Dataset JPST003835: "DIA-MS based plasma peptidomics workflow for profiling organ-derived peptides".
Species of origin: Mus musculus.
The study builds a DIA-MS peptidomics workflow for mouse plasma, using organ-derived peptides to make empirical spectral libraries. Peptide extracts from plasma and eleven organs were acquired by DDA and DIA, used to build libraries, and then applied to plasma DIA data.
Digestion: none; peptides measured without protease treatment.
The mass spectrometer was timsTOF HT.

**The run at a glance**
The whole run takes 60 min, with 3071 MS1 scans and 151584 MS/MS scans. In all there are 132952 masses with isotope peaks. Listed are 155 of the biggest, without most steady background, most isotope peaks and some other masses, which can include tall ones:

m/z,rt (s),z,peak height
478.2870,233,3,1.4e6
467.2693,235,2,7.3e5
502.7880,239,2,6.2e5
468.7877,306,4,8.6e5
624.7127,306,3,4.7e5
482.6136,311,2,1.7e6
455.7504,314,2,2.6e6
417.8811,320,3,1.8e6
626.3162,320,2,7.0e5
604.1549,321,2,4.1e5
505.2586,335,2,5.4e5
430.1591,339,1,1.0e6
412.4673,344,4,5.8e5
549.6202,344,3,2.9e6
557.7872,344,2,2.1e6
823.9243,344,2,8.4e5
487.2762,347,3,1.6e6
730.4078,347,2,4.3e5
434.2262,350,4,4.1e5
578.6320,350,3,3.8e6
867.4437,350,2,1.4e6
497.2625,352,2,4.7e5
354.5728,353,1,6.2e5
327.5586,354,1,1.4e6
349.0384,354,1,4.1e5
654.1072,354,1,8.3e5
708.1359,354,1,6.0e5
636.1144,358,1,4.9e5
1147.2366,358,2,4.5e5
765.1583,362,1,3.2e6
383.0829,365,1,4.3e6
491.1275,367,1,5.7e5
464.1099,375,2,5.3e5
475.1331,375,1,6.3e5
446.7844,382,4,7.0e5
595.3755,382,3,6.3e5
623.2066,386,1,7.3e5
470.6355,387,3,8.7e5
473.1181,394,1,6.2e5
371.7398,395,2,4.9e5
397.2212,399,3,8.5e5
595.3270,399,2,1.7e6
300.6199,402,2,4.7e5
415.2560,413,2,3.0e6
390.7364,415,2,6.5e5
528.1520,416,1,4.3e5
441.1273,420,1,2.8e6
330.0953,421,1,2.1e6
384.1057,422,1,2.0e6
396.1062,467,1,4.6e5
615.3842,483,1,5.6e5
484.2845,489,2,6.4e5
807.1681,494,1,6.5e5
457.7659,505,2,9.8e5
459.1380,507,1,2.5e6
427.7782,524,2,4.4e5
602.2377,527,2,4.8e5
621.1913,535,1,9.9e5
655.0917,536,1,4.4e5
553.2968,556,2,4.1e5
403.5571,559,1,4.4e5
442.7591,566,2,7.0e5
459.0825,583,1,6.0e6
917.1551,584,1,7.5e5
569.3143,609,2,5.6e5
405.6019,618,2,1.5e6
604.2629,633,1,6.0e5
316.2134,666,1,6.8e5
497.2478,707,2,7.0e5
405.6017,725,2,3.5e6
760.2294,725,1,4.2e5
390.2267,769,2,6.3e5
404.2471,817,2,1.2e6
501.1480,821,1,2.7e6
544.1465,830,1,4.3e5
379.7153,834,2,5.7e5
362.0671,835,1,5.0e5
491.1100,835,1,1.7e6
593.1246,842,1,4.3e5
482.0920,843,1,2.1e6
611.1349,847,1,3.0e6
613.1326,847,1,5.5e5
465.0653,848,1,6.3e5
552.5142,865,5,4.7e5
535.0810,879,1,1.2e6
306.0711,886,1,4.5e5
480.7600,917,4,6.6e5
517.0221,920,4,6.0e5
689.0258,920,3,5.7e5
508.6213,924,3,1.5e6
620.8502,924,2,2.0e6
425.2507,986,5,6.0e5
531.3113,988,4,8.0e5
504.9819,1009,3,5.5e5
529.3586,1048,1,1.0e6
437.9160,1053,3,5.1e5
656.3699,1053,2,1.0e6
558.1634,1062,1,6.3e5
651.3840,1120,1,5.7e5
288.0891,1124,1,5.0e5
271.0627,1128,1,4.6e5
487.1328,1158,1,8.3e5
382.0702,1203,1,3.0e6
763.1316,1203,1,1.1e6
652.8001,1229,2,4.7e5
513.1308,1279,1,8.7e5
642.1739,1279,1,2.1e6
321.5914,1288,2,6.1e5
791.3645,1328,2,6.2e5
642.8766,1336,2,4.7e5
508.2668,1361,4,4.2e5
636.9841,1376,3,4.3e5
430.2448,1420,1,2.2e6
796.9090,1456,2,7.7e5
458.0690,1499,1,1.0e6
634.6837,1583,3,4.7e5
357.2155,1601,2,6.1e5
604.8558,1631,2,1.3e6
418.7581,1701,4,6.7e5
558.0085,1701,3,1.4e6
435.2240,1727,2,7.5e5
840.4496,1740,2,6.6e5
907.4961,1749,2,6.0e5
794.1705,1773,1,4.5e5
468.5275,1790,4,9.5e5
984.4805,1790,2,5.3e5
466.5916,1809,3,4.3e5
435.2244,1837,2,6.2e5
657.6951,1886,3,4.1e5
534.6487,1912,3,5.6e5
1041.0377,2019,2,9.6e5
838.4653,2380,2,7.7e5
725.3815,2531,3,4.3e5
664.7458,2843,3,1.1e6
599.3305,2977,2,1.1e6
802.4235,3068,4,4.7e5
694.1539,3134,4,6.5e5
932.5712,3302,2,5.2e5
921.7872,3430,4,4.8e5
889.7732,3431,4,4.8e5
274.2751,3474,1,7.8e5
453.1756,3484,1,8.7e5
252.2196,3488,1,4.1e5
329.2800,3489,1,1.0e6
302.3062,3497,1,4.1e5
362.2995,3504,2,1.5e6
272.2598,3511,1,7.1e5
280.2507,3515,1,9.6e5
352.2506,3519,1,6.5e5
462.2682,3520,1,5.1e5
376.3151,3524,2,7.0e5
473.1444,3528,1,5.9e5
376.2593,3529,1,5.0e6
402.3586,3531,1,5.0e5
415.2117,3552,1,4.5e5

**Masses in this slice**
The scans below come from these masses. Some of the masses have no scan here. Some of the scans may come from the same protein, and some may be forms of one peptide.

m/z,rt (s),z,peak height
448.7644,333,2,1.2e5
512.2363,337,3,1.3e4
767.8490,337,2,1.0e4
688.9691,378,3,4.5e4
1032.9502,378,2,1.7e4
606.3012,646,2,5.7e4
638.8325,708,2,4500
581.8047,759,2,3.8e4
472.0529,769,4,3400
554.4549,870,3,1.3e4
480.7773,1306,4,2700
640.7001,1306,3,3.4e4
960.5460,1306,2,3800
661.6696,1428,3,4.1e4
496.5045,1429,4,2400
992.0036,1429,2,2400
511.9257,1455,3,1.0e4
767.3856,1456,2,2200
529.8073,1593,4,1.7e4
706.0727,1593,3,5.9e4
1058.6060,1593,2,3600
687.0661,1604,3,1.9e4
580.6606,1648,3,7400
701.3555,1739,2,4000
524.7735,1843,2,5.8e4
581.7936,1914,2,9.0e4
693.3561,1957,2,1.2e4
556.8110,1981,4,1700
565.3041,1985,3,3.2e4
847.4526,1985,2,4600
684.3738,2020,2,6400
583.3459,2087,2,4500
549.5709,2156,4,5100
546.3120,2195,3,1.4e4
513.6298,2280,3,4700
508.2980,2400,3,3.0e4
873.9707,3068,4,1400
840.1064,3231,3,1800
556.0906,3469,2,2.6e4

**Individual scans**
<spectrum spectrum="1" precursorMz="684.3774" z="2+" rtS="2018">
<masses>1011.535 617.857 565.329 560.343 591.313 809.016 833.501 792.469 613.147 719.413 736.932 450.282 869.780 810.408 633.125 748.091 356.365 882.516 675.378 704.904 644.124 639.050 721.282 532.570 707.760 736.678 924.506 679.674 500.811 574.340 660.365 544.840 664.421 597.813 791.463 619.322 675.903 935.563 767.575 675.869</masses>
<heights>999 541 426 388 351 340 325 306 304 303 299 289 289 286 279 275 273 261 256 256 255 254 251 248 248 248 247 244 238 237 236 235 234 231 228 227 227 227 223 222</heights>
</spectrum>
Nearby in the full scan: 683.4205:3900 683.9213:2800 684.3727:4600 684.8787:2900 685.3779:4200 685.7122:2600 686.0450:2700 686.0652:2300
Peptide: [Acetyl]-SKVSFKITLTSD, secure
Peak assignments: 924.506 [y8] | 1011.535 [y9 +S] | 591.313 [b5] | 719.413 [b6 +K] | 574.340 [b10 2+] | 617.857 [b11 2+ +S] | 565.329 [b10-H2O 2+] | 675.869 [p-NH3 2+]

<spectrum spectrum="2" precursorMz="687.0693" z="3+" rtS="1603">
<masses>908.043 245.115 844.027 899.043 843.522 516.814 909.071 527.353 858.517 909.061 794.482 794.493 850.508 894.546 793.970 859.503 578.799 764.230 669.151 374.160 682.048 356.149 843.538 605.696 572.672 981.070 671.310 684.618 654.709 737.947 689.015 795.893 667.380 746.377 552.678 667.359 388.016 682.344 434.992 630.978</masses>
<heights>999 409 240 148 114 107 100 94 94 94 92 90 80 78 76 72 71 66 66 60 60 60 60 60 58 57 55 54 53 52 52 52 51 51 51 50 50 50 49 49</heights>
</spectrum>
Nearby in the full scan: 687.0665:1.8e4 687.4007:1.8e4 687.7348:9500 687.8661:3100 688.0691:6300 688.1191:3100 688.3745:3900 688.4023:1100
Peptide: VPALVHKDTVVKSVIVEPE, uncertain
Peak assignments: 245.115 [y2 +PE] | 374.160 [y3 +E] | 843.522 [b16 2+] | 908.043 [b17 2+ +E] | 356.149 [y3-H2O] | 667.359 [y6-H2O] | 899.043 [b17-H2O 2+]

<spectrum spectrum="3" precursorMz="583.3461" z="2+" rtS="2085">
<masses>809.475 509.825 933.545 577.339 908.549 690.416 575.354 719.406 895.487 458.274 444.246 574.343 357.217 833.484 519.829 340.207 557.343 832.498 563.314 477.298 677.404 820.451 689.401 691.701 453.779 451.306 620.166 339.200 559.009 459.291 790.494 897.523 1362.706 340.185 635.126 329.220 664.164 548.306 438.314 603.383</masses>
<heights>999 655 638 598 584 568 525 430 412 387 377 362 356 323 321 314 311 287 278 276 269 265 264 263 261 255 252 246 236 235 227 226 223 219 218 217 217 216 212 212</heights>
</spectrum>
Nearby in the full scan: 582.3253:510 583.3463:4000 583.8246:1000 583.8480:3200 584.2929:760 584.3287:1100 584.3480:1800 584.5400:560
Peptide: [Acetyl]-SKVSFKITLT, secure
Peak assignments: 809.475 [y7] | 908.549 [y8 +V] | 357.217 [b3 +[Acetyl]-SKV] | 444.246 [b4 +S] | 719.406 [b6 +FK] | 832.498 [b7 +I] | 933.545 [b8 +T] | 509.825 [y9-H2O 2+] | 339.200 [b3-H2O] | 340.185 [b3-NH3] | 458.274 [b8-H2O 2+] | 329.220 [a3] | 574.343 [p-H2O 2+]

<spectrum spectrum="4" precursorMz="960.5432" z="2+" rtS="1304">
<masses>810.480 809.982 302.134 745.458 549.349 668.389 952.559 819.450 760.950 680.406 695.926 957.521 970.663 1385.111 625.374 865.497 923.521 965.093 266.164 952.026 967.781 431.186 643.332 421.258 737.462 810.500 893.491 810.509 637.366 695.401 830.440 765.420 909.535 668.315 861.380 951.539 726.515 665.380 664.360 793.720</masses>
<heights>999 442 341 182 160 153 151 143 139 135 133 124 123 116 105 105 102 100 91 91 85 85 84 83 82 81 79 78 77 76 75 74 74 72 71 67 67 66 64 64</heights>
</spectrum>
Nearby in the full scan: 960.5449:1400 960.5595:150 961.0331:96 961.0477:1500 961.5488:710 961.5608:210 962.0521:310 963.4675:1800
Peptide: ALVHKDTVVKSVIVEPEG, probable
Peak assignments: 302.134 [y3 +PEG] | 643.332 [y6 +IVE] | 957.521 [y9 +KSV] | 421.258 [b4] | 549.349 [b5 +K] | 765.420 [b7 +DT] | 695.926 [b13 2+] | 745.458 [b14 2+ +V] | 809.982 [b15 2+ +E] | 951.539 [p-H2O 2+] | 952.026 [p-NH3 2+]

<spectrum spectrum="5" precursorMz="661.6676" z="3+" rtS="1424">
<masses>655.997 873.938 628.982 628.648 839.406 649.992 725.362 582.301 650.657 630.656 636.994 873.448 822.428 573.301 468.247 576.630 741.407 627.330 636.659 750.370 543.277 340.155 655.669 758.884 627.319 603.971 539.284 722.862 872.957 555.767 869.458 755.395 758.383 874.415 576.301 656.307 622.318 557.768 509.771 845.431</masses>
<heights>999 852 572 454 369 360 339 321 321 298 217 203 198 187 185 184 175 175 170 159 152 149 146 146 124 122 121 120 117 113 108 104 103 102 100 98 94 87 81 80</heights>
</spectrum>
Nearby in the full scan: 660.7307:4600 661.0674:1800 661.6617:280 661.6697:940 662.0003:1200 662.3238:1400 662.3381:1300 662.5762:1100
Peptide: VHGYKGVQFQNWAKTYG, secure
Peak assignments: 340.155 [y3 +TYG] | 468.247 [y4 +K] | 539.284 [y5 +A] | 725.362 [y6 +W] | 839.406 [y7 +N] | 557.768 [y9 2+ +FQ] | 845.431 [y14 2+] | 873.938 [y15 2+ +G] | 628.648 [y16 3+ +H] | 741.407 [b7] | 869.458 [b8 +Q] | 722.862 [b12 2+] | 758.383 [b13 2+ +A] | 822.428 [b14 2+ +K] | 872.957 [b15 2+ +T] | 655.669 [p-H2O 3+] | 655.997 [p-NH3 3+] | 628.982 [y16 3+ isotope] | 758.884 [b13 2+ isotope]

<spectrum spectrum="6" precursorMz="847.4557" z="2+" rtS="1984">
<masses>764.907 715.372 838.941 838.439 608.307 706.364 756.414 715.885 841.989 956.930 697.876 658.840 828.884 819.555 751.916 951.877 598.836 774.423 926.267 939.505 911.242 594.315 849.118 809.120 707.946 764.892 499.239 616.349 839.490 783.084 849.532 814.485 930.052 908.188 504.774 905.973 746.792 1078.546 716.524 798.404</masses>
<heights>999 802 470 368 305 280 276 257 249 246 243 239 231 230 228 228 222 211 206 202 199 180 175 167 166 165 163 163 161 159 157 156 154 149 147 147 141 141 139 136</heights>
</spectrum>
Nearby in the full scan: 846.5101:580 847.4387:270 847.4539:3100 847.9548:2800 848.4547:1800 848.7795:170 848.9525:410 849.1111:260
Peptide: [Acetyl]-VEEVQKHSVHTLVF, secure
Peak assignments: 616.349 [y5] | 939.505 [y8 +HSV] | 499.239 [b4] | 1078.546 [b9] | 608.307 [b10 2+ +H] | 658.840 [b11 2+ +T] | 715.372 [b12 2+ +L] | 764.907 [b13 2+ +V] | 706.364 [b12-H2O 2+] | 838.439 [p-H2O 2+] | 838.941 [p-NH3 2+]

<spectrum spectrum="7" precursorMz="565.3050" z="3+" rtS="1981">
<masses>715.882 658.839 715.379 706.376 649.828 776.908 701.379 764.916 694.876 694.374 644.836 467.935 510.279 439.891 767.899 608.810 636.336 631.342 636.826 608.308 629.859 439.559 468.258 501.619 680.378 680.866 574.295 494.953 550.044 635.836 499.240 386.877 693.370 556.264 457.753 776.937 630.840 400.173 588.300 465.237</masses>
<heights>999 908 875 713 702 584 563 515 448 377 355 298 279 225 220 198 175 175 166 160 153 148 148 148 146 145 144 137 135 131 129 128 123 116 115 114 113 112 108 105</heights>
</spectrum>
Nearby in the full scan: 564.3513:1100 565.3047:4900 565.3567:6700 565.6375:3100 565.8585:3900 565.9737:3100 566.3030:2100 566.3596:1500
Same neutral mass as scan 6, at another charge and at about the same time. Recurring here: scan 6's b4, b10 2+, b11 2+, b12 2+ and b13 2+.
Peptide: [Acetyl]-VEEVQKHSVHTLVF, secure
Peak assignments: 776.908 [y13 2+] | 400.173 [b3 +[Acetyl]-VEE] | 499.240 [b4 +V] | 608.308 [b10 2+] | 658.839 [b11 2+ +T] | 715.379 [b12 2+ +L] | 764.916 [b13 2+ +V] | 767.899 [y13-H2O 2+] | 649.828 [b11-H2O 2+] | 706.376 [b12-H2O 2+] | 608.810 [b10 2+ isotope] | 715.882 [b12 2+ isotope]

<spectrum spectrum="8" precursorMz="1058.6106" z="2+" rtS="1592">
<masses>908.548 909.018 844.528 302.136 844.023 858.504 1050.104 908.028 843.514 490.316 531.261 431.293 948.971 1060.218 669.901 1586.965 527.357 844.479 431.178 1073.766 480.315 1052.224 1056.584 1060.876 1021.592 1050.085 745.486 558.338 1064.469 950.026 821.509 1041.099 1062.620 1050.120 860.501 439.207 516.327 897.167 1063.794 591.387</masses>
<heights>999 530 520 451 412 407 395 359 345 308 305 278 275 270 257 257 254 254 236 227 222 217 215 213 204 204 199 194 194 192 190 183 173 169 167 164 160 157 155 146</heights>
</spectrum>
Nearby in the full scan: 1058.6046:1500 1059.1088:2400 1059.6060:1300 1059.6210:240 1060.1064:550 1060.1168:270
Against scan 4, this peptide measures about 196.13 Da heavier. Recurring here: scan 4's y3. Shifted by that mass, divided by the ion's charge: that scan's b5 to 745.486 (b7 here), b14 2+ to 843.514 (b16 2+ here).
Peptide: VPALVHKDTVVKSVIVEPEG, probable
Peak assignments: 302.136 [y3 +PEG] | 431.178 [y4 +E] | 1056.584 [y10] | 480.315 [b5] | 745.486 [b7 +HK] | 860.501 [b8 +D] | 1586.965 [b15] | 843.514 [b16 2+ +V] | 908.028 [b17 2+ +E] | 1050.085 [p-NH3 2+] | 844.023 [b16 2+ isotope] | 844.528 [b16 2+ 2nd isotope]

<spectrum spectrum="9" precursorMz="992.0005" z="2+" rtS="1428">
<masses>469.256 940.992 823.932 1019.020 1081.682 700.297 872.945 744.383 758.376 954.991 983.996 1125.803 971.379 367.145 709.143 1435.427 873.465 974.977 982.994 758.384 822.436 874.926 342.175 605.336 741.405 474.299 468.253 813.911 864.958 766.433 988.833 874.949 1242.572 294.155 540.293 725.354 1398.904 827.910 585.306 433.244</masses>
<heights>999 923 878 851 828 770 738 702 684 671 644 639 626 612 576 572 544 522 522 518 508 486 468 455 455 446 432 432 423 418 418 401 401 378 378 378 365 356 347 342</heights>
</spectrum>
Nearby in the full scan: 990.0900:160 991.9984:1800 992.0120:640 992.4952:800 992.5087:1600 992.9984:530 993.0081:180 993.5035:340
The same neutral mass as scan 5, at another charge and at about the same time. Recurring here: scan 5's b7, b13 2+, b14 2+, b15 2+, y4 and y6.
Peptide: VHGYKGVQFQNWAKTYG, probable
Peak assignments: 468.253 [y4] | 725.354 [y6 +WA] | 1242.572 [y10] | 294.155 [b3 +VHG] | 585.306 [b5 +YK] | 741.405 [b7 +GV] | 758.376 [b13 2+] | 822.436 [b14 2+ +K] | 872.945 [b15 2+ +T] | 813.911 [b14-NH3 2+] | 982.994 [p-H2O 2+]

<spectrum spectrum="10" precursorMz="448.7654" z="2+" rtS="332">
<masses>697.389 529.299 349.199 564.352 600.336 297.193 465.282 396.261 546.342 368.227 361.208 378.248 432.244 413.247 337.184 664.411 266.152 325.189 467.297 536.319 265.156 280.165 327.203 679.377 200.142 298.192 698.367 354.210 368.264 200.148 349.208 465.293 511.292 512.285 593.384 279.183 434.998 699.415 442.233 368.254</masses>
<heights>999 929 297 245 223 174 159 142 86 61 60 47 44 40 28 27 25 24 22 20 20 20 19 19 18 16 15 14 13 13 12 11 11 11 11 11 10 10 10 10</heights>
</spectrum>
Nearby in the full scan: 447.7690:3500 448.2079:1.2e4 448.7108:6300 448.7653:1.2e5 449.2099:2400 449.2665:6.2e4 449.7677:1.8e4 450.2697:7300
Peptide: AKPAPAKVD, secure
Peak assignments: 361.208 [y3 +KVD] | 432.244 [y4 +A] | 529.299 [y5 +P] | 265.156 [y5 2+] | 600.336 [y6 +A] | 697.389 [y7 +P] | 349.199 [y7 2+] | 413.247 [y8 2+ +K] | 200.142 [b2 +AK] | 297.193 [b3 +P] | 368.227 [b4 +A] | 465.282 [b5 +P] | 536.319 [b6 +A] | 664.411 [b7 +K] | 511.292 [y5-H2O] | 679.377 [y7-H2O] | 279.183 [b3-H2O] | 280.165 [b3-NH3] | 266.152 [internal PAP] | 396.261 [internal PAKV] | 564.352 [internal PAPAKV]

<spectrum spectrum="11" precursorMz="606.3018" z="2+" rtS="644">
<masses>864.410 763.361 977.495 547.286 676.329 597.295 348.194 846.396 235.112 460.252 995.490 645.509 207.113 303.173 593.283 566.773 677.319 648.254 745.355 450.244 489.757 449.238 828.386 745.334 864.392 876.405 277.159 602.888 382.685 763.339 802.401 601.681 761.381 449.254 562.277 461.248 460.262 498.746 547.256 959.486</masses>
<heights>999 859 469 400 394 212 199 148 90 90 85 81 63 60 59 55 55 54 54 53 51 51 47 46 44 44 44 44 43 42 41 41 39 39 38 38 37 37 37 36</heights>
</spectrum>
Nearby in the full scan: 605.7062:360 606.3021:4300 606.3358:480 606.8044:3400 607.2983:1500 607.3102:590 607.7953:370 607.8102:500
Peptide: AYLTSESSRPT, secure
Peak assignments: 460.252 [y4] | 547.286 [y5 +S] | 676.329 [y6 +E] | 763.361 [y7 +S] | 864.410 [y8 +T] | 977.495 [y9 +L] | 235.112 [b2 +AY] | 348.194 [b3 +L] | 449.238 [b4 +T] | 995.490 [b9] | 745.355 [y7-H2O] | 846.396 [y8-H2O] | 959.486 [y9-H2O] | 207.113 [a2] | 597.295 [p-H2O 2+] | 277.159 [internal YL]

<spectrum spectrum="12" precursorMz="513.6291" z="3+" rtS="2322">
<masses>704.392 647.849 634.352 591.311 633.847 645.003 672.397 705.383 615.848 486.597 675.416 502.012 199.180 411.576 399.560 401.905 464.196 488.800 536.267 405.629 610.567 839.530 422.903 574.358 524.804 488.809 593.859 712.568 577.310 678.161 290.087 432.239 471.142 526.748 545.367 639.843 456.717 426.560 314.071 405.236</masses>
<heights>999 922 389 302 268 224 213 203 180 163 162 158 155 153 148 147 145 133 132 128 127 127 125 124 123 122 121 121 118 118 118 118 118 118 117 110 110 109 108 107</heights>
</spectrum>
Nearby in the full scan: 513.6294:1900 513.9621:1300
Peptide: [Acetyl]-M[Oxidation]EHSKQIRILLL, probable
Peak assignments: 675.416 [y11 2+] | 456.717 [b7 2+] | 591.311 [b9 2+ +RI] | 647.849 [b10 2+ +L] | 704.392 [b11 2+ +L]

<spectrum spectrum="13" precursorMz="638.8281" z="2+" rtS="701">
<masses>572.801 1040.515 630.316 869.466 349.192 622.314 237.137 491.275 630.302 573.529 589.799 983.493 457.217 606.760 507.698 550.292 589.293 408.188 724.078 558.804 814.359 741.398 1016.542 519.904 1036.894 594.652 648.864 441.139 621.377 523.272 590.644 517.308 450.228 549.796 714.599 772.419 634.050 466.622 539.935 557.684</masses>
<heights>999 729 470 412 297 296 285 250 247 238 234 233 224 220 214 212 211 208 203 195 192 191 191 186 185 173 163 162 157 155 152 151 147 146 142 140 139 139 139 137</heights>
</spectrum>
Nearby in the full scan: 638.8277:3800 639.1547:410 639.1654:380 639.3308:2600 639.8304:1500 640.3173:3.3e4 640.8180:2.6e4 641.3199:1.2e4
Peptide: VHGYKGVQFQN, secure
Peak assignments: 408.188 [y3 +FQN] | 983.493 [y8] | 1040.515 [y9 +G] | 589.293 [y10 2+ +H] | 237.137 [b2 +VH] | 457.217 [b4 +GY] | 741.398 [b7 +KGV] | 869.466 [b8 +Q] | 1016.542 [b9 +F] | 572.801 [b10 2+ +Q] | 630.316 [p-NH3 2+] | 589.799 [y10 2+ isotope]

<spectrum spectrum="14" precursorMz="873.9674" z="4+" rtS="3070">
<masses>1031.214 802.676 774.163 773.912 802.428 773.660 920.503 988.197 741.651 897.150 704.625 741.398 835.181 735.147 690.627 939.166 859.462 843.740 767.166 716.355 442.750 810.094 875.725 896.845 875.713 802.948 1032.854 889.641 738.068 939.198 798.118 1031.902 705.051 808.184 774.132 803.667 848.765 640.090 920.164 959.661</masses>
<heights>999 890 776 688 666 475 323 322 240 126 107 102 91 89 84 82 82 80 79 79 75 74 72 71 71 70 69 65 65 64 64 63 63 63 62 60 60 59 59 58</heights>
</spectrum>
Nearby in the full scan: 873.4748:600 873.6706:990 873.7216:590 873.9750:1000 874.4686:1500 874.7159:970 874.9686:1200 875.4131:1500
Peptide: not identified

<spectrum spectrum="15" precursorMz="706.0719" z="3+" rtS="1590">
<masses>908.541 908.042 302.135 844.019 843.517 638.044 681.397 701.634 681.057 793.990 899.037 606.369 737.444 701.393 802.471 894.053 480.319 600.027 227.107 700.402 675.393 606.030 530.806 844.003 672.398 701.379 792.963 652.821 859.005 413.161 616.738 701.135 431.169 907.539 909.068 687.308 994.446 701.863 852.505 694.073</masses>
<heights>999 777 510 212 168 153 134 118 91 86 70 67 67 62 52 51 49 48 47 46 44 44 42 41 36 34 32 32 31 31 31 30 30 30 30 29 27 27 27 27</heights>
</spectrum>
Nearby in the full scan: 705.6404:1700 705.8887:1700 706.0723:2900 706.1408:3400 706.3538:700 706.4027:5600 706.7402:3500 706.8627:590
The same neutral mass as scan 8, at another charge and at about the same time. Shared peaks include that scan's b5, b16 2+, b17 2+ and y3.
Peptide: VPALVHKDTVVKSVIVEPEG, probable
Peak assignments: 302.135 [y3 +PEG] | 480.319 [b5] | 530.806 [b10 2+] | 737.444 [b14 2+] | 793.990 [b15 2+ +I] | 843.517 [b16 2+ +V] | 908.042 [b17 2+ +E] | 413.161 [y4-H2O] | 899.037 [b17-H2O 2+] | 700.402 [p-NH3 3+] | 844.019 [b16 2+ isotope] | 908.541 [b17 2+ isotope]

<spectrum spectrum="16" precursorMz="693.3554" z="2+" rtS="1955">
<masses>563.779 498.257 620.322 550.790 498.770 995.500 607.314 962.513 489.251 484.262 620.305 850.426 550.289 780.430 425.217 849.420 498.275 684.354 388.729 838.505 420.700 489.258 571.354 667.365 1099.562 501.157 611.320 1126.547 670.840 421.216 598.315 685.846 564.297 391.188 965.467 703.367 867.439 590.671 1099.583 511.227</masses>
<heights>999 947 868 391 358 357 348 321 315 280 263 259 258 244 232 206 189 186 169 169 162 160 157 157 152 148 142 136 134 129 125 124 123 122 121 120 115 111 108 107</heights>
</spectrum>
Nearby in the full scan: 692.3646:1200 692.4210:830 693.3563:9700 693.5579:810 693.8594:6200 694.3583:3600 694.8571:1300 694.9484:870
Peptide: [Acetyl]-MLHLRSSQMLQ, secure
Peak assignments: 849.420 [y7] | 425.217 [y7 2+] | 962.513 [y8 +L] | 1099.562 [y9 +H] | 550.289 [y9 2+] | 780.430 [b6] | 867.439 [b7 +S] | 995.500 [b8 +Q] | 498.257 [b8 2+] | 1126.547 [b9 +M] | 563.779 [b9 2+] | 620.322 [b10 2+ +L] | 598.315 [y10-NH3 2+] | 850.426 [b7-NH3] | 489.251 [b8-H2O 2+] | 611.320 [b10-H2O 2+] | 684.354 [p-H2O 2+]

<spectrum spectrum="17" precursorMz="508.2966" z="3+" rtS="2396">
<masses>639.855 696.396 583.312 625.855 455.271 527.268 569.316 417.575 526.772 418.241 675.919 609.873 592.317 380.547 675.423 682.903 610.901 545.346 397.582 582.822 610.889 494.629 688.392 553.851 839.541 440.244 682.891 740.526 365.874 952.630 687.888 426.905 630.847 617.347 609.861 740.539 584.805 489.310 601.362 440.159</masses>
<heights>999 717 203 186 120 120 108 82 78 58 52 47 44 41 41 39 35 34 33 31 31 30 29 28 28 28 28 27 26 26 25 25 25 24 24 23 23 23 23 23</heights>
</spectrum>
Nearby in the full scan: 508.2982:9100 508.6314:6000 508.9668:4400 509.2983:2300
Compared with scan 12, this peptide measures about 16.00 Da lighter. Shared peaks include scan 12's y11 2+. Shifted by that mass, divided by the ion's charge: scan 12's b9 2+ to 583.312, b10 2+ to 639.855, b11 2+ to 696.396.
Peptide: [Acetyl]-MEHSKQIRILLL, secure
Peak assignments: 740.539 [y6] | 610.901 [y10 2+] | 675.423 [y11 2+ +E] | 440.159 [b3 +[Acetyl]-MEH] | 526.772 [b8 2+] | 583.312 [b9 2+ +I] | 639.855 [b10 2+ +L] | 696.396 [b11 2+ +L] | 630.847 [b10-H2O 2+] | 687.888 [b11-NH3 2+] | 675.919 [y11 2+ isotope] | 688.392 [b11-NH3 2+ isotope]

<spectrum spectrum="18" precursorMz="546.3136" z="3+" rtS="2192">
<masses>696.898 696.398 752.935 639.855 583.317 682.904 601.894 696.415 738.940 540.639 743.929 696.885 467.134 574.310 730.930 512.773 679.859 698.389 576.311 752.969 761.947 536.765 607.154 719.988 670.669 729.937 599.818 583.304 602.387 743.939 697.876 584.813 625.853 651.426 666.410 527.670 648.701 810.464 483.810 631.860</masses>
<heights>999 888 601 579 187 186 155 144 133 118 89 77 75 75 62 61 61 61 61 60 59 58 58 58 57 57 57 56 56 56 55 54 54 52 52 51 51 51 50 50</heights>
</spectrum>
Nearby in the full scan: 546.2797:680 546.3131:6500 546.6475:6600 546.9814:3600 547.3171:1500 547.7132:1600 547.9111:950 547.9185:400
Compared with scan 17, the neutral mass is about 114.05 Da heavier. Shared peaks include scan 17's b9 2+, b10 2+ and b11 2+.
Peptide: [Acetyl]-MEHSKQIRILLLN, probable
Peak assignments: 583.317 [b9 2+] | 639.855 [b10 2+ +L] | 696.398 [b11 2+ +L] | 752.935 [b12 2+ +L] | 574.310 [b9-H2O 2+] | 743.929 [b12-H2O 2+] | 540.639 [p-NH3 3+] | 696.898 [b11 2+ isotope]

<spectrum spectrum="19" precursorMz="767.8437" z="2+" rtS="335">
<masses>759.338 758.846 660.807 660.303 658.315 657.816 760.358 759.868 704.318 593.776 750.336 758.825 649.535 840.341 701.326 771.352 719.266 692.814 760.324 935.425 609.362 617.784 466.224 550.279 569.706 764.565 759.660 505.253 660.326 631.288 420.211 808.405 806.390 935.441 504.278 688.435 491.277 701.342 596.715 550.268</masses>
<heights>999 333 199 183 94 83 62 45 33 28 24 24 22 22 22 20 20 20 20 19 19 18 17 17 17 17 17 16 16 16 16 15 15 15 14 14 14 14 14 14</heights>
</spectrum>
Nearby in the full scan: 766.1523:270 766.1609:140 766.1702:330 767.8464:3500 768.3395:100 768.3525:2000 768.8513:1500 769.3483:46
Peptide: QSPASEEEKEAKSD, secure
Peak assignments: 420.211 [y4] | 806.390 [y7 +EKE] | 935.425 [y8 +E] | 660.303 [y12 2+] | 593.776 [b11 2+] | 657.816 [b12 2+ +K] | 701.326 [b13 2+ +S] | 660.326 [y6-NH3] | 840.341 [b8-H2O] | 692.814 [b13-NH3 2+] | 758.846 [p-H2O 2+] | 759.338 [p-NH3 2+] | 658.315 [b12 2+ isotope] | 660.807 [y12 2+ isotope]

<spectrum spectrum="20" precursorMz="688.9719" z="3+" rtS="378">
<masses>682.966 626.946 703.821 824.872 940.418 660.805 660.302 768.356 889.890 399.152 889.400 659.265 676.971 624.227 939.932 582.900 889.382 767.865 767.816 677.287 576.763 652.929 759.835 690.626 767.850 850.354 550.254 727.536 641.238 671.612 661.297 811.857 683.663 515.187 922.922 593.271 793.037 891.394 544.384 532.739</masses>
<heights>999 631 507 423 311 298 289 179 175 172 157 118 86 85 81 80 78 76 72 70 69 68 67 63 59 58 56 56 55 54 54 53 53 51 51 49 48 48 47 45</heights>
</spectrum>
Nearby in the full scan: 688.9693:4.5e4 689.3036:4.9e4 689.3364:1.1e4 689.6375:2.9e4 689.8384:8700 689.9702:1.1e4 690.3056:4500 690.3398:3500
Peptide: GETENQSPASEEEKEAKSD, probable
Peak assignments: 532.739 [y9 2+] | 660.302 [y12 2+ +PAS] | 703.821 [y13 2+ +S] | 767.850 [y14 2+ +Q] | 824.872 [y15 2+ +N] | 889.382 [y16 2+ +E] | 939.932 [y17 2+ +T] | 626.946 [y17 3+] | 659.265 [b6] | 922.922 [b17 2+] | 399.152 [b4-H2O] | 850.354 [b16-NH3 2+] | 682.966 [p-H2O 3+] | 660.805 [y12 2+ isotope]

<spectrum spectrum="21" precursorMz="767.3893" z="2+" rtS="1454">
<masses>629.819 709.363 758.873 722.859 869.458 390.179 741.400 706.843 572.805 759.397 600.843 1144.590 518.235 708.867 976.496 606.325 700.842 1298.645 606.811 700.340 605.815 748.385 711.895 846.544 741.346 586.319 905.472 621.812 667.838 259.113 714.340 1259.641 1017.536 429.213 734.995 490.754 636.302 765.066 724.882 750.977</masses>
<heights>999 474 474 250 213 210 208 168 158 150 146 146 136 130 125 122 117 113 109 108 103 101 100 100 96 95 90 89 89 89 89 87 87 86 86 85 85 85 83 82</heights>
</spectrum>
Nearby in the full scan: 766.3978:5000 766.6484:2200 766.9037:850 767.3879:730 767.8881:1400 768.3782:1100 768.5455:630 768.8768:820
Against scan 13, the neutral mass is about 257.12 Da heavier. Shared peaks include that scan's b7, b8 and b10 2+.
Peptide: VHGYKGVQFQNWA, secure
Peak assignments: 390.179 [y3 +NWA] | 518.235 [y4 +Q] | 741.400 [b7] | 869.458 [b8 +Q] | 1144.590 [b10 +FQ] | 572.805 [b10 2+] | 629.819 [b11 2+ +N] | 722.859 [b12 2+ +W] | 714.340 [b12-NH3 2+] | 758.873 [p-NH3 2+]

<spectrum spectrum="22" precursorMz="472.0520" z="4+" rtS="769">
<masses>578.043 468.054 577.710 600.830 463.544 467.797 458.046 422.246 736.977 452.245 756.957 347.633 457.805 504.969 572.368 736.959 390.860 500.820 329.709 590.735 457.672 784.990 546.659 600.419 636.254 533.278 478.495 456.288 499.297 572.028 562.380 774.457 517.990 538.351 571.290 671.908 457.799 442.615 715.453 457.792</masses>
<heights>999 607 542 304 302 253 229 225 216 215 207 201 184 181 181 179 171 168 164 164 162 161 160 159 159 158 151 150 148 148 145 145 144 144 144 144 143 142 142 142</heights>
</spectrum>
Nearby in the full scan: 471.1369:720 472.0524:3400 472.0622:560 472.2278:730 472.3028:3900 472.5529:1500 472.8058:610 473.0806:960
Peptide: GPTQRFIKKKSIQIIK, uncertain
Peak assignments: 577.710 [y14 3+] | 457.792 [y15 4+ +P] | 756.957 [b13 2+] | 504.969 [b13 3+] | 467.797 [p-NH3 4+] | 458.046 [y15 4+ isotope] | 578.043 [y14 3+ isotope]

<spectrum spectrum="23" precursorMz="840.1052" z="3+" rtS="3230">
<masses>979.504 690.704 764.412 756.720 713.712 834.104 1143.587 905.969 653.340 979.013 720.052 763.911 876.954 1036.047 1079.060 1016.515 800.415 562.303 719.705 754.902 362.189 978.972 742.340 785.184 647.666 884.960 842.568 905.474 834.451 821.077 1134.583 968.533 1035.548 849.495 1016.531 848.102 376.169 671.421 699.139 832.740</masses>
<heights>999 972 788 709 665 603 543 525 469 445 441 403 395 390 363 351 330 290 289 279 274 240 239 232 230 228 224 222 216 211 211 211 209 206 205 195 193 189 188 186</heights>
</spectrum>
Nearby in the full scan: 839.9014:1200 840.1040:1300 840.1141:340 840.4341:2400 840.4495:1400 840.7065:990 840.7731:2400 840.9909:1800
Peptide: PMFIVNTNVPRASVPEGFLSELT, probable
Peak assignments: 362.189 [y3 +ELT] | 562.303 [y5 +LS] | 376.169 [b3 +PMF] | 1016.531 [b9] | 763.911 [b14 2+] | 876.954 [b16 2+ +PE] | 905.474 [b17 2+ +G] | 979.013 [b18 2+ +F] | 1035.548 [b19 2+ +L] | 1079.060 [b20 2+ +S] | 1143.587 [b21 2+ +E] | 754.902 [b14-H2O 2+] | 1134.583 [b21-H2O 2+] | 834.104 [p-H2O 3+] | 1036.047 [b19 2+ isotope]

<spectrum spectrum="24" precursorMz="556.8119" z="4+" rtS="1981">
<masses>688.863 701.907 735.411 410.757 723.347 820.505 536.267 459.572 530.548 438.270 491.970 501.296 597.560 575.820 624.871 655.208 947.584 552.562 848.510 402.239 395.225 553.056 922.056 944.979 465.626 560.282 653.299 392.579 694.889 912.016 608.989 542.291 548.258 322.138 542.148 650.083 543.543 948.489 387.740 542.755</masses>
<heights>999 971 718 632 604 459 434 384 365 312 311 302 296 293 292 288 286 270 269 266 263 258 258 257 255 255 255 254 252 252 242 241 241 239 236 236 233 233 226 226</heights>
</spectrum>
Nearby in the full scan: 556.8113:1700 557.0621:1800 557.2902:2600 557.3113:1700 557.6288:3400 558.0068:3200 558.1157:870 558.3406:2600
Peptide: SSLRKYLPESLKVYGTVFH, probable
Peak assignments: 560.282 [y5] | 723.347 [y6 +Y] | 575.820 [y10 2+] | 688.863 [y12 2+ +PE] | 459.572 [y12 3+] | 735.411 [b6] | 848.510 [b7 +L] | 701.907 [b12 2+] | 501.296 [b13 3+ +V] | 912.016 [b16 2+ +YGT] | 820.505 [a7] | 552.562 [p-NH3 4+] | 322.138 [internal YGT]

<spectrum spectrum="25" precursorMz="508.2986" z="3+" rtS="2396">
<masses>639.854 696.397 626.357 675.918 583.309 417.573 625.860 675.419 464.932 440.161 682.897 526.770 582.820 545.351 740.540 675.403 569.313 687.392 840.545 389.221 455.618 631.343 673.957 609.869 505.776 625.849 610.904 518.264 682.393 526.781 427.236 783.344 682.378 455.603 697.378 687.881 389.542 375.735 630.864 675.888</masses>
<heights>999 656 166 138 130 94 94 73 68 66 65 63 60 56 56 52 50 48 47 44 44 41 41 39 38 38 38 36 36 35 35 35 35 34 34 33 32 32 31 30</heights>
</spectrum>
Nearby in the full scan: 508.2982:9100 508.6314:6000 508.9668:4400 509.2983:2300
The same precursor as scan 17 and at about the same time. The peaks in common include scan 17's b3, b8 2+, b9 2+, b10 2+, b11 2+, y6 and y11 2+.
Peptide: [Acetyl]-MEHSKQIRILLL, secure
Peak assignments: 740.540 [y6] | 675.419 [y11 2+] | 440.161 [b3 +[Acetyl]-MEH] | 783.344 [b6 +SKQ] | 526.770 [b8 2+ +IR] | 583.309 [b9 2+ +I] | 639.854 [b10 2+ +L] | 696.397 [b11 2+ +L] | 631.343 [b10-NH3 2+] | 687.392 [b11-H2O 2+] | 687.881 [b11-NH3 2+]

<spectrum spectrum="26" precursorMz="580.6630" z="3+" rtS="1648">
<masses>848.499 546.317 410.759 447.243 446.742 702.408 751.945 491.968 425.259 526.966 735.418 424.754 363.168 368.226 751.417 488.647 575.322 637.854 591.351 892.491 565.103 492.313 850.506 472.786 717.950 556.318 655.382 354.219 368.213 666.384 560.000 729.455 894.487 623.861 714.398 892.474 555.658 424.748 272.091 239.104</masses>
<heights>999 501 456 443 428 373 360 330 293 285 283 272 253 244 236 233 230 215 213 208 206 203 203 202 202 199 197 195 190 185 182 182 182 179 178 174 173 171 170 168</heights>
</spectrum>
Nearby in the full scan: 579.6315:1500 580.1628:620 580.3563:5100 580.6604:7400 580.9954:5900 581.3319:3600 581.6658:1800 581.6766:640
Relative to scan 24, this peptide measures about 484.25 Da lighter. Recurring here: scan 24's b6 and b7. Moved by the same mass, divided by the ion's charge: that scan's y12 2+ to 446.742 (y8 2+ here).
Peptide: SSLRKYLPESLKVYG, probable
Peak assignments: 239.104 [y2 +YG] | 666.384 [y6] | 892.474 [y8 +PE] | 446.742 [y8 2+] | 735.418 [b6] | 368.213 [b6 2+] | 848.499 [b7 +L] | 424.754 [b7 2+] | 637.854 [b11 2+] | 425.259 [b7 2+ isotope] | 447.243 [y8 2+ isotope]

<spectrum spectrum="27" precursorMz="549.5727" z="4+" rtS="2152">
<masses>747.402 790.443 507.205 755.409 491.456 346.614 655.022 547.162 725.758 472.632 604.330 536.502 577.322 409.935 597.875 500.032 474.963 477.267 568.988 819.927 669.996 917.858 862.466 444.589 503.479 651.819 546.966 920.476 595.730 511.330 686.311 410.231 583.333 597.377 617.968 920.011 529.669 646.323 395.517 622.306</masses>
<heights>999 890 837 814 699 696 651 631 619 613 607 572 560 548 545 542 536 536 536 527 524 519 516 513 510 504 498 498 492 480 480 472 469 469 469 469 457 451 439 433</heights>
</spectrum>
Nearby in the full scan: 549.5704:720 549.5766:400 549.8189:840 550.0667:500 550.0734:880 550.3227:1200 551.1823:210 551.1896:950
Peptide: unassigned

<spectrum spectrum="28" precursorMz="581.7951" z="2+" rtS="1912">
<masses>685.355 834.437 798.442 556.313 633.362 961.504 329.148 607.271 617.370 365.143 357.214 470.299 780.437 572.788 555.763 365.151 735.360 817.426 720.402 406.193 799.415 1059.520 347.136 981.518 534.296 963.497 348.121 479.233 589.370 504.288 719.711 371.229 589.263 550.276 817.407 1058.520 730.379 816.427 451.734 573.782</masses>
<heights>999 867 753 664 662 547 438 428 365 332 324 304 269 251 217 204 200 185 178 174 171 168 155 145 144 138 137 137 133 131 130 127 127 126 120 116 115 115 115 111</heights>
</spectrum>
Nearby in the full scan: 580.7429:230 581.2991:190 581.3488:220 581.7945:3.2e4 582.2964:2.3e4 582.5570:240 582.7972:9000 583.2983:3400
Peptide: NSYLEKVFY, secure
Peak assignments: 329.148 [y2 +FY] | 556.313 [y4 +KV] | 685.355 [y5 +E] | 798.442 [y6 +L] | 961.504 [y7 +Y] | 365.143 [b3 +NSY] | 607.271 [b5 +LE] | 735.360 [b6 +K] | 834.437 [b7 +V] | 981.518 [b8 +F] | 780.437 [y6-H2O] | 347.136 [b3-H2O] | 348.121 [b3-NH3] | 589.263 [b5-H2O] | 816.427 [b7-H2O] | 817.407 [b7-NH3] | 963.497 [b8-H2O] | 572.788 [p-H2O 2+] | 357.214 [internal EKV] | 371.229 [internal LEK] | 470.299 [internal LEKV] | 534.296 [internal YLEK]

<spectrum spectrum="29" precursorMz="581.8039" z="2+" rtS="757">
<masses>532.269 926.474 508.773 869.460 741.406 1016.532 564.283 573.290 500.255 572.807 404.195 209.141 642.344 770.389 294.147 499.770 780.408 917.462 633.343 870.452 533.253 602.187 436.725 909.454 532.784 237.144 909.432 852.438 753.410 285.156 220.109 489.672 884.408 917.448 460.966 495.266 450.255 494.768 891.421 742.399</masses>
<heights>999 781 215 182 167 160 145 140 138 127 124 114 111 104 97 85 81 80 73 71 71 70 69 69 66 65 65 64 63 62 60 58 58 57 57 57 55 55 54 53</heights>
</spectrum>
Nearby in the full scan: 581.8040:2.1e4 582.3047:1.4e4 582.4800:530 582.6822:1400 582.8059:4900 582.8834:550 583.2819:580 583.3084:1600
Relative to scan 13, the neutral mass is about 114.05 Da lighter. The peaks in common include that scan's b7, b8 and b9. Shifted by that mass, divided by the ion's charge: that scan's y3 to 294.147 (y2 here), y9 to 926.474 (y8 here), y10 2+ to 532.269 (y9 2+ here).
Peptide: VHGYKGVQFQ, secure
Peak assignments: 294.147 [y2 +FQ] | 926.474 [y8] | 532.269 [y9 2+ +H] | 642.344 [b6] | 741.406 [b7 +V] | 869.460 [b8 +Q] | 1016.532 [b9 +F] | 508.773 [b9 2+] | 404.195 [y3-H2O] | 909.454 [y8-NH3] | 852.438 [b8-NH3] | 499.770 [b9-H2O 2+] | 500.255 [b9-NH3 2+] | 209.141 [a2] | 572.807 [p-H2O 2+] | 573.290 [p-NH3 2+] | 285.156 [internal GVQ]

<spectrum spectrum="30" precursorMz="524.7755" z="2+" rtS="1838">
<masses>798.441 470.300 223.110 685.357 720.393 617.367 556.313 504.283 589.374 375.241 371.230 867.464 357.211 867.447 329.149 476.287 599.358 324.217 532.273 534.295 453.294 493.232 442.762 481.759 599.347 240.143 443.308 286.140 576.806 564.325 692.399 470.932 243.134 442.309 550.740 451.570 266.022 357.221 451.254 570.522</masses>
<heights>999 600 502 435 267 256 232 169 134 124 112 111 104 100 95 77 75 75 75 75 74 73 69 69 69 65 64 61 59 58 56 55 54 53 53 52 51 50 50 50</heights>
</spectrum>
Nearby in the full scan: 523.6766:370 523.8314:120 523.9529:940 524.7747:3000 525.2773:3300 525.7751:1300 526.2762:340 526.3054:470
Relative to scan 28, the neutral mass is about 114.04 Da lighter. Shared peaks include that scan's y2, y4, y5 and y6. Moved by the same mass: that scan's b5 to 493.232 (b4 here), b7 to 720.393 (b6 here), b8 to 867.464 (b7 here).
Peptide: SYLEKVFY, secure
Peak assignments: 329.149 [y2 +FY] | 556.313 [y4 +KV] | 685.357 [y5 +E] | 798.441 [y6 +L] | 493.232 [b4] | 720.393 [b6 +KV] | 867.464 [b7 +F] | 223.110 [a2] | 692.399 [a6] | 243.134 [internal LE] | 357.211 [internal EKV] | 371.230 [internal LEK] | 375.241 [internal KVF] | 470.300 [internal LEKV] | 504.283 [internal EKVF] | 534.295 [internal YLEK]

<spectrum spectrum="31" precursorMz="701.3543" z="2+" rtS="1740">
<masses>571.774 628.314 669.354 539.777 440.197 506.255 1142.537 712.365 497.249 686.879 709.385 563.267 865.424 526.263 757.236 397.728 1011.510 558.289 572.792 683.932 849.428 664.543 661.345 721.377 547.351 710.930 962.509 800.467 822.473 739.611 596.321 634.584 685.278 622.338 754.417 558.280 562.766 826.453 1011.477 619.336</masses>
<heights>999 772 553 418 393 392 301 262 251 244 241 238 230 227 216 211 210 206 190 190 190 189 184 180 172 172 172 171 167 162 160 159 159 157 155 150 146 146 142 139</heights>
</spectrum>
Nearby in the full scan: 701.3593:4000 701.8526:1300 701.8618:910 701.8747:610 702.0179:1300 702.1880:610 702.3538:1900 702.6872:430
Against scan 16, the neutral mass is about 16.00 Da heavier. The peaks in common include scan 16's y7 and y8. Shifted by that mass, divided by the ion's charge: scan 16's b8 to 1011.510, b8 2+ to 506.255, b9 to 1142.537, b9 2+ to 571.774, b10 2+ to 628.314.
Peptide: [Acetyl]-M[Oxidation]LHLRSSQMLQ, probable
Peak assignments: 849.428 [y7] | 962.509 [y8 +L] | 440.197 [b3 +[Acetyl]-M[Oxidation]LH] | 709.385 [b5 +LR] | 1011.510 [b8 +SSQ] | 506.255 [b8 2+] | 1142.537 [b9 +M] | 571.774 [b9 2+] | 628.314 [b10 2+ +L] | 865.424 [b7-H2O] | 497.249 [b8-H2O 2+] | 562.766 [b9-H2O 2+] | 563.267 [b9-NH3 2+] | 669.354 [p-CH4SO 2+]

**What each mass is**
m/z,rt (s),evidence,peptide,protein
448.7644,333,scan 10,AKPAPAKVD,Hmgn1
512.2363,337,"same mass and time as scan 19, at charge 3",QSPASEEEKEAKSD,Hmgn1
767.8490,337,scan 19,QSPASEEEKEAKSD,Hmgn1
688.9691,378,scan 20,GETENQSPASEEEKEAKSD,Hmgn1
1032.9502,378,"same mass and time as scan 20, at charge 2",GETENQSPASEEEKEAKSD,Hmgn1
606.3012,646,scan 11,AYLTSESSRPT,Pzp
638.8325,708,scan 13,VHGYKGVQFQN,Gulo
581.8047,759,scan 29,VHGYKGVQFQ,Gulo
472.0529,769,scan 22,GPTQRFIKKKSIQIIK (uncertain),"Pzp, if the peptide is right"
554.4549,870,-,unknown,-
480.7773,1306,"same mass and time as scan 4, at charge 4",ALVHKDTVVKSVIVEPEG,Pzp
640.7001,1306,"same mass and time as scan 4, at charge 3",ALVHKDTVVKSVIVEPEG,Pzp
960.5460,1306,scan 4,ALVHKDTVVKSVIVEPEG,Pzp
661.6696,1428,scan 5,VHGYKGVQFQNWAKTYG,Gulo
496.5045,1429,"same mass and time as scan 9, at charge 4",VHGYKGVQFQNWAKTYG,Gulo
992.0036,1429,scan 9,VHGYKGVQFQNWAKTYG,Gulo
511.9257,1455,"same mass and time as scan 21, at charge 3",VHGYKGVQFQNWA,Gulo
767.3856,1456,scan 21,VHGYKGVQFQNWA,Gulo
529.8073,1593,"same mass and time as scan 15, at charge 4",VPALVHKDTVVKSVIVEPEG,Pzp
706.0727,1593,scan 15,VPALVHKDTVVKSVIVEPEG,Pzp
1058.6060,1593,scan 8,VPALVHKDTVVKSVIVEPEG,Pzp
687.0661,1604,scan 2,VPALVHKDTVVKSVIVEPE (uncertain),"Pzp, if the peptide is right"
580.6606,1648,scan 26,SSLRKYLPESLKVYG,Gm4952
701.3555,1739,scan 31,[Acetyl]-M[Oxidation]LHLRSSQMLQ,Gm4952
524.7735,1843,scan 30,SYLEKVFY,Gulo
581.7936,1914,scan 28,NSYLEKVFY,Gulo
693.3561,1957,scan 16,[Acetyl]-MLHLRSSQMLQ,Gm4952
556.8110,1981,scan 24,SSLRKYLPESLKVYGTVFH,Gm4952
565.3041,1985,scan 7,[Acetyl]-VEEVQKHSVHTLVF,Plrg1
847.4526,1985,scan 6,[Acetyl]-VEEVQKHSVHTLVF,Plrg1
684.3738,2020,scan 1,[Acetyl]-SKVSFKITLTSD,Ufm1
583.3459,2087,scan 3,[Acetyl]-SKVSFKITLT,Ufm1
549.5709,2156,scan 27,unknown,-
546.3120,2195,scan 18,[Acetyl]-MEHSKQIRILLLN,Agl
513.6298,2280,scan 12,[Acetyl]-M[Oxidation]EHSKQIRILLL,Agl
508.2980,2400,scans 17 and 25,[Acetyl]-MEHSKQIRILLL,Agl
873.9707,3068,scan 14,unknown,-
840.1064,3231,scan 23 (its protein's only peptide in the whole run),PMFIVNTNVPRASVPEGFLSELT,Mif (rests on one peptide)
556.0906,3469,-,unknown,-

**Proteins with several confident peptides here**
- Scans 1 and 3: 2 peptides of Ubiquitin-fold modifier 1 (Ufm1, P61961). These scans cover residues 2-13 of its 85 residues.
- Scans 4, 8, 11 and 15: 3 peptides of Pregnancy zone protein (Pzp, Q61838). These scans cover residues 902-921 and 1228-1238 of its 1495 residues. Scans 2 and 22 may belong here too.
- Scans 5, 9, 13, 21, 28, 29 and 30: 6 peptides of L-gulonolactone oxidase (Gulo, P58710). These scans cover residues 2-18 and 432-440 of its 440 residues.
- Scans 10, 19 and 20: 3 peptides of Non-histone chromosomal protein HMG-14 (Hmgn1, P18608). These scans cover residues 25-33 and 78-96 of its 96 residues.
- Scans 12, 17, 18 and 25: 2 peptides of Glycogen debranching enzyme (Agl, F8VPN4). These scans cover residues 1-13 of its 1532 residues.
- Scans 16, 24, 26 and 31: 3 peptides of Glycine N-acyltransferase-like protein (Gm4952, Q5FW57). These scans cover residues 1-11 and 15-33 of its 296 residues.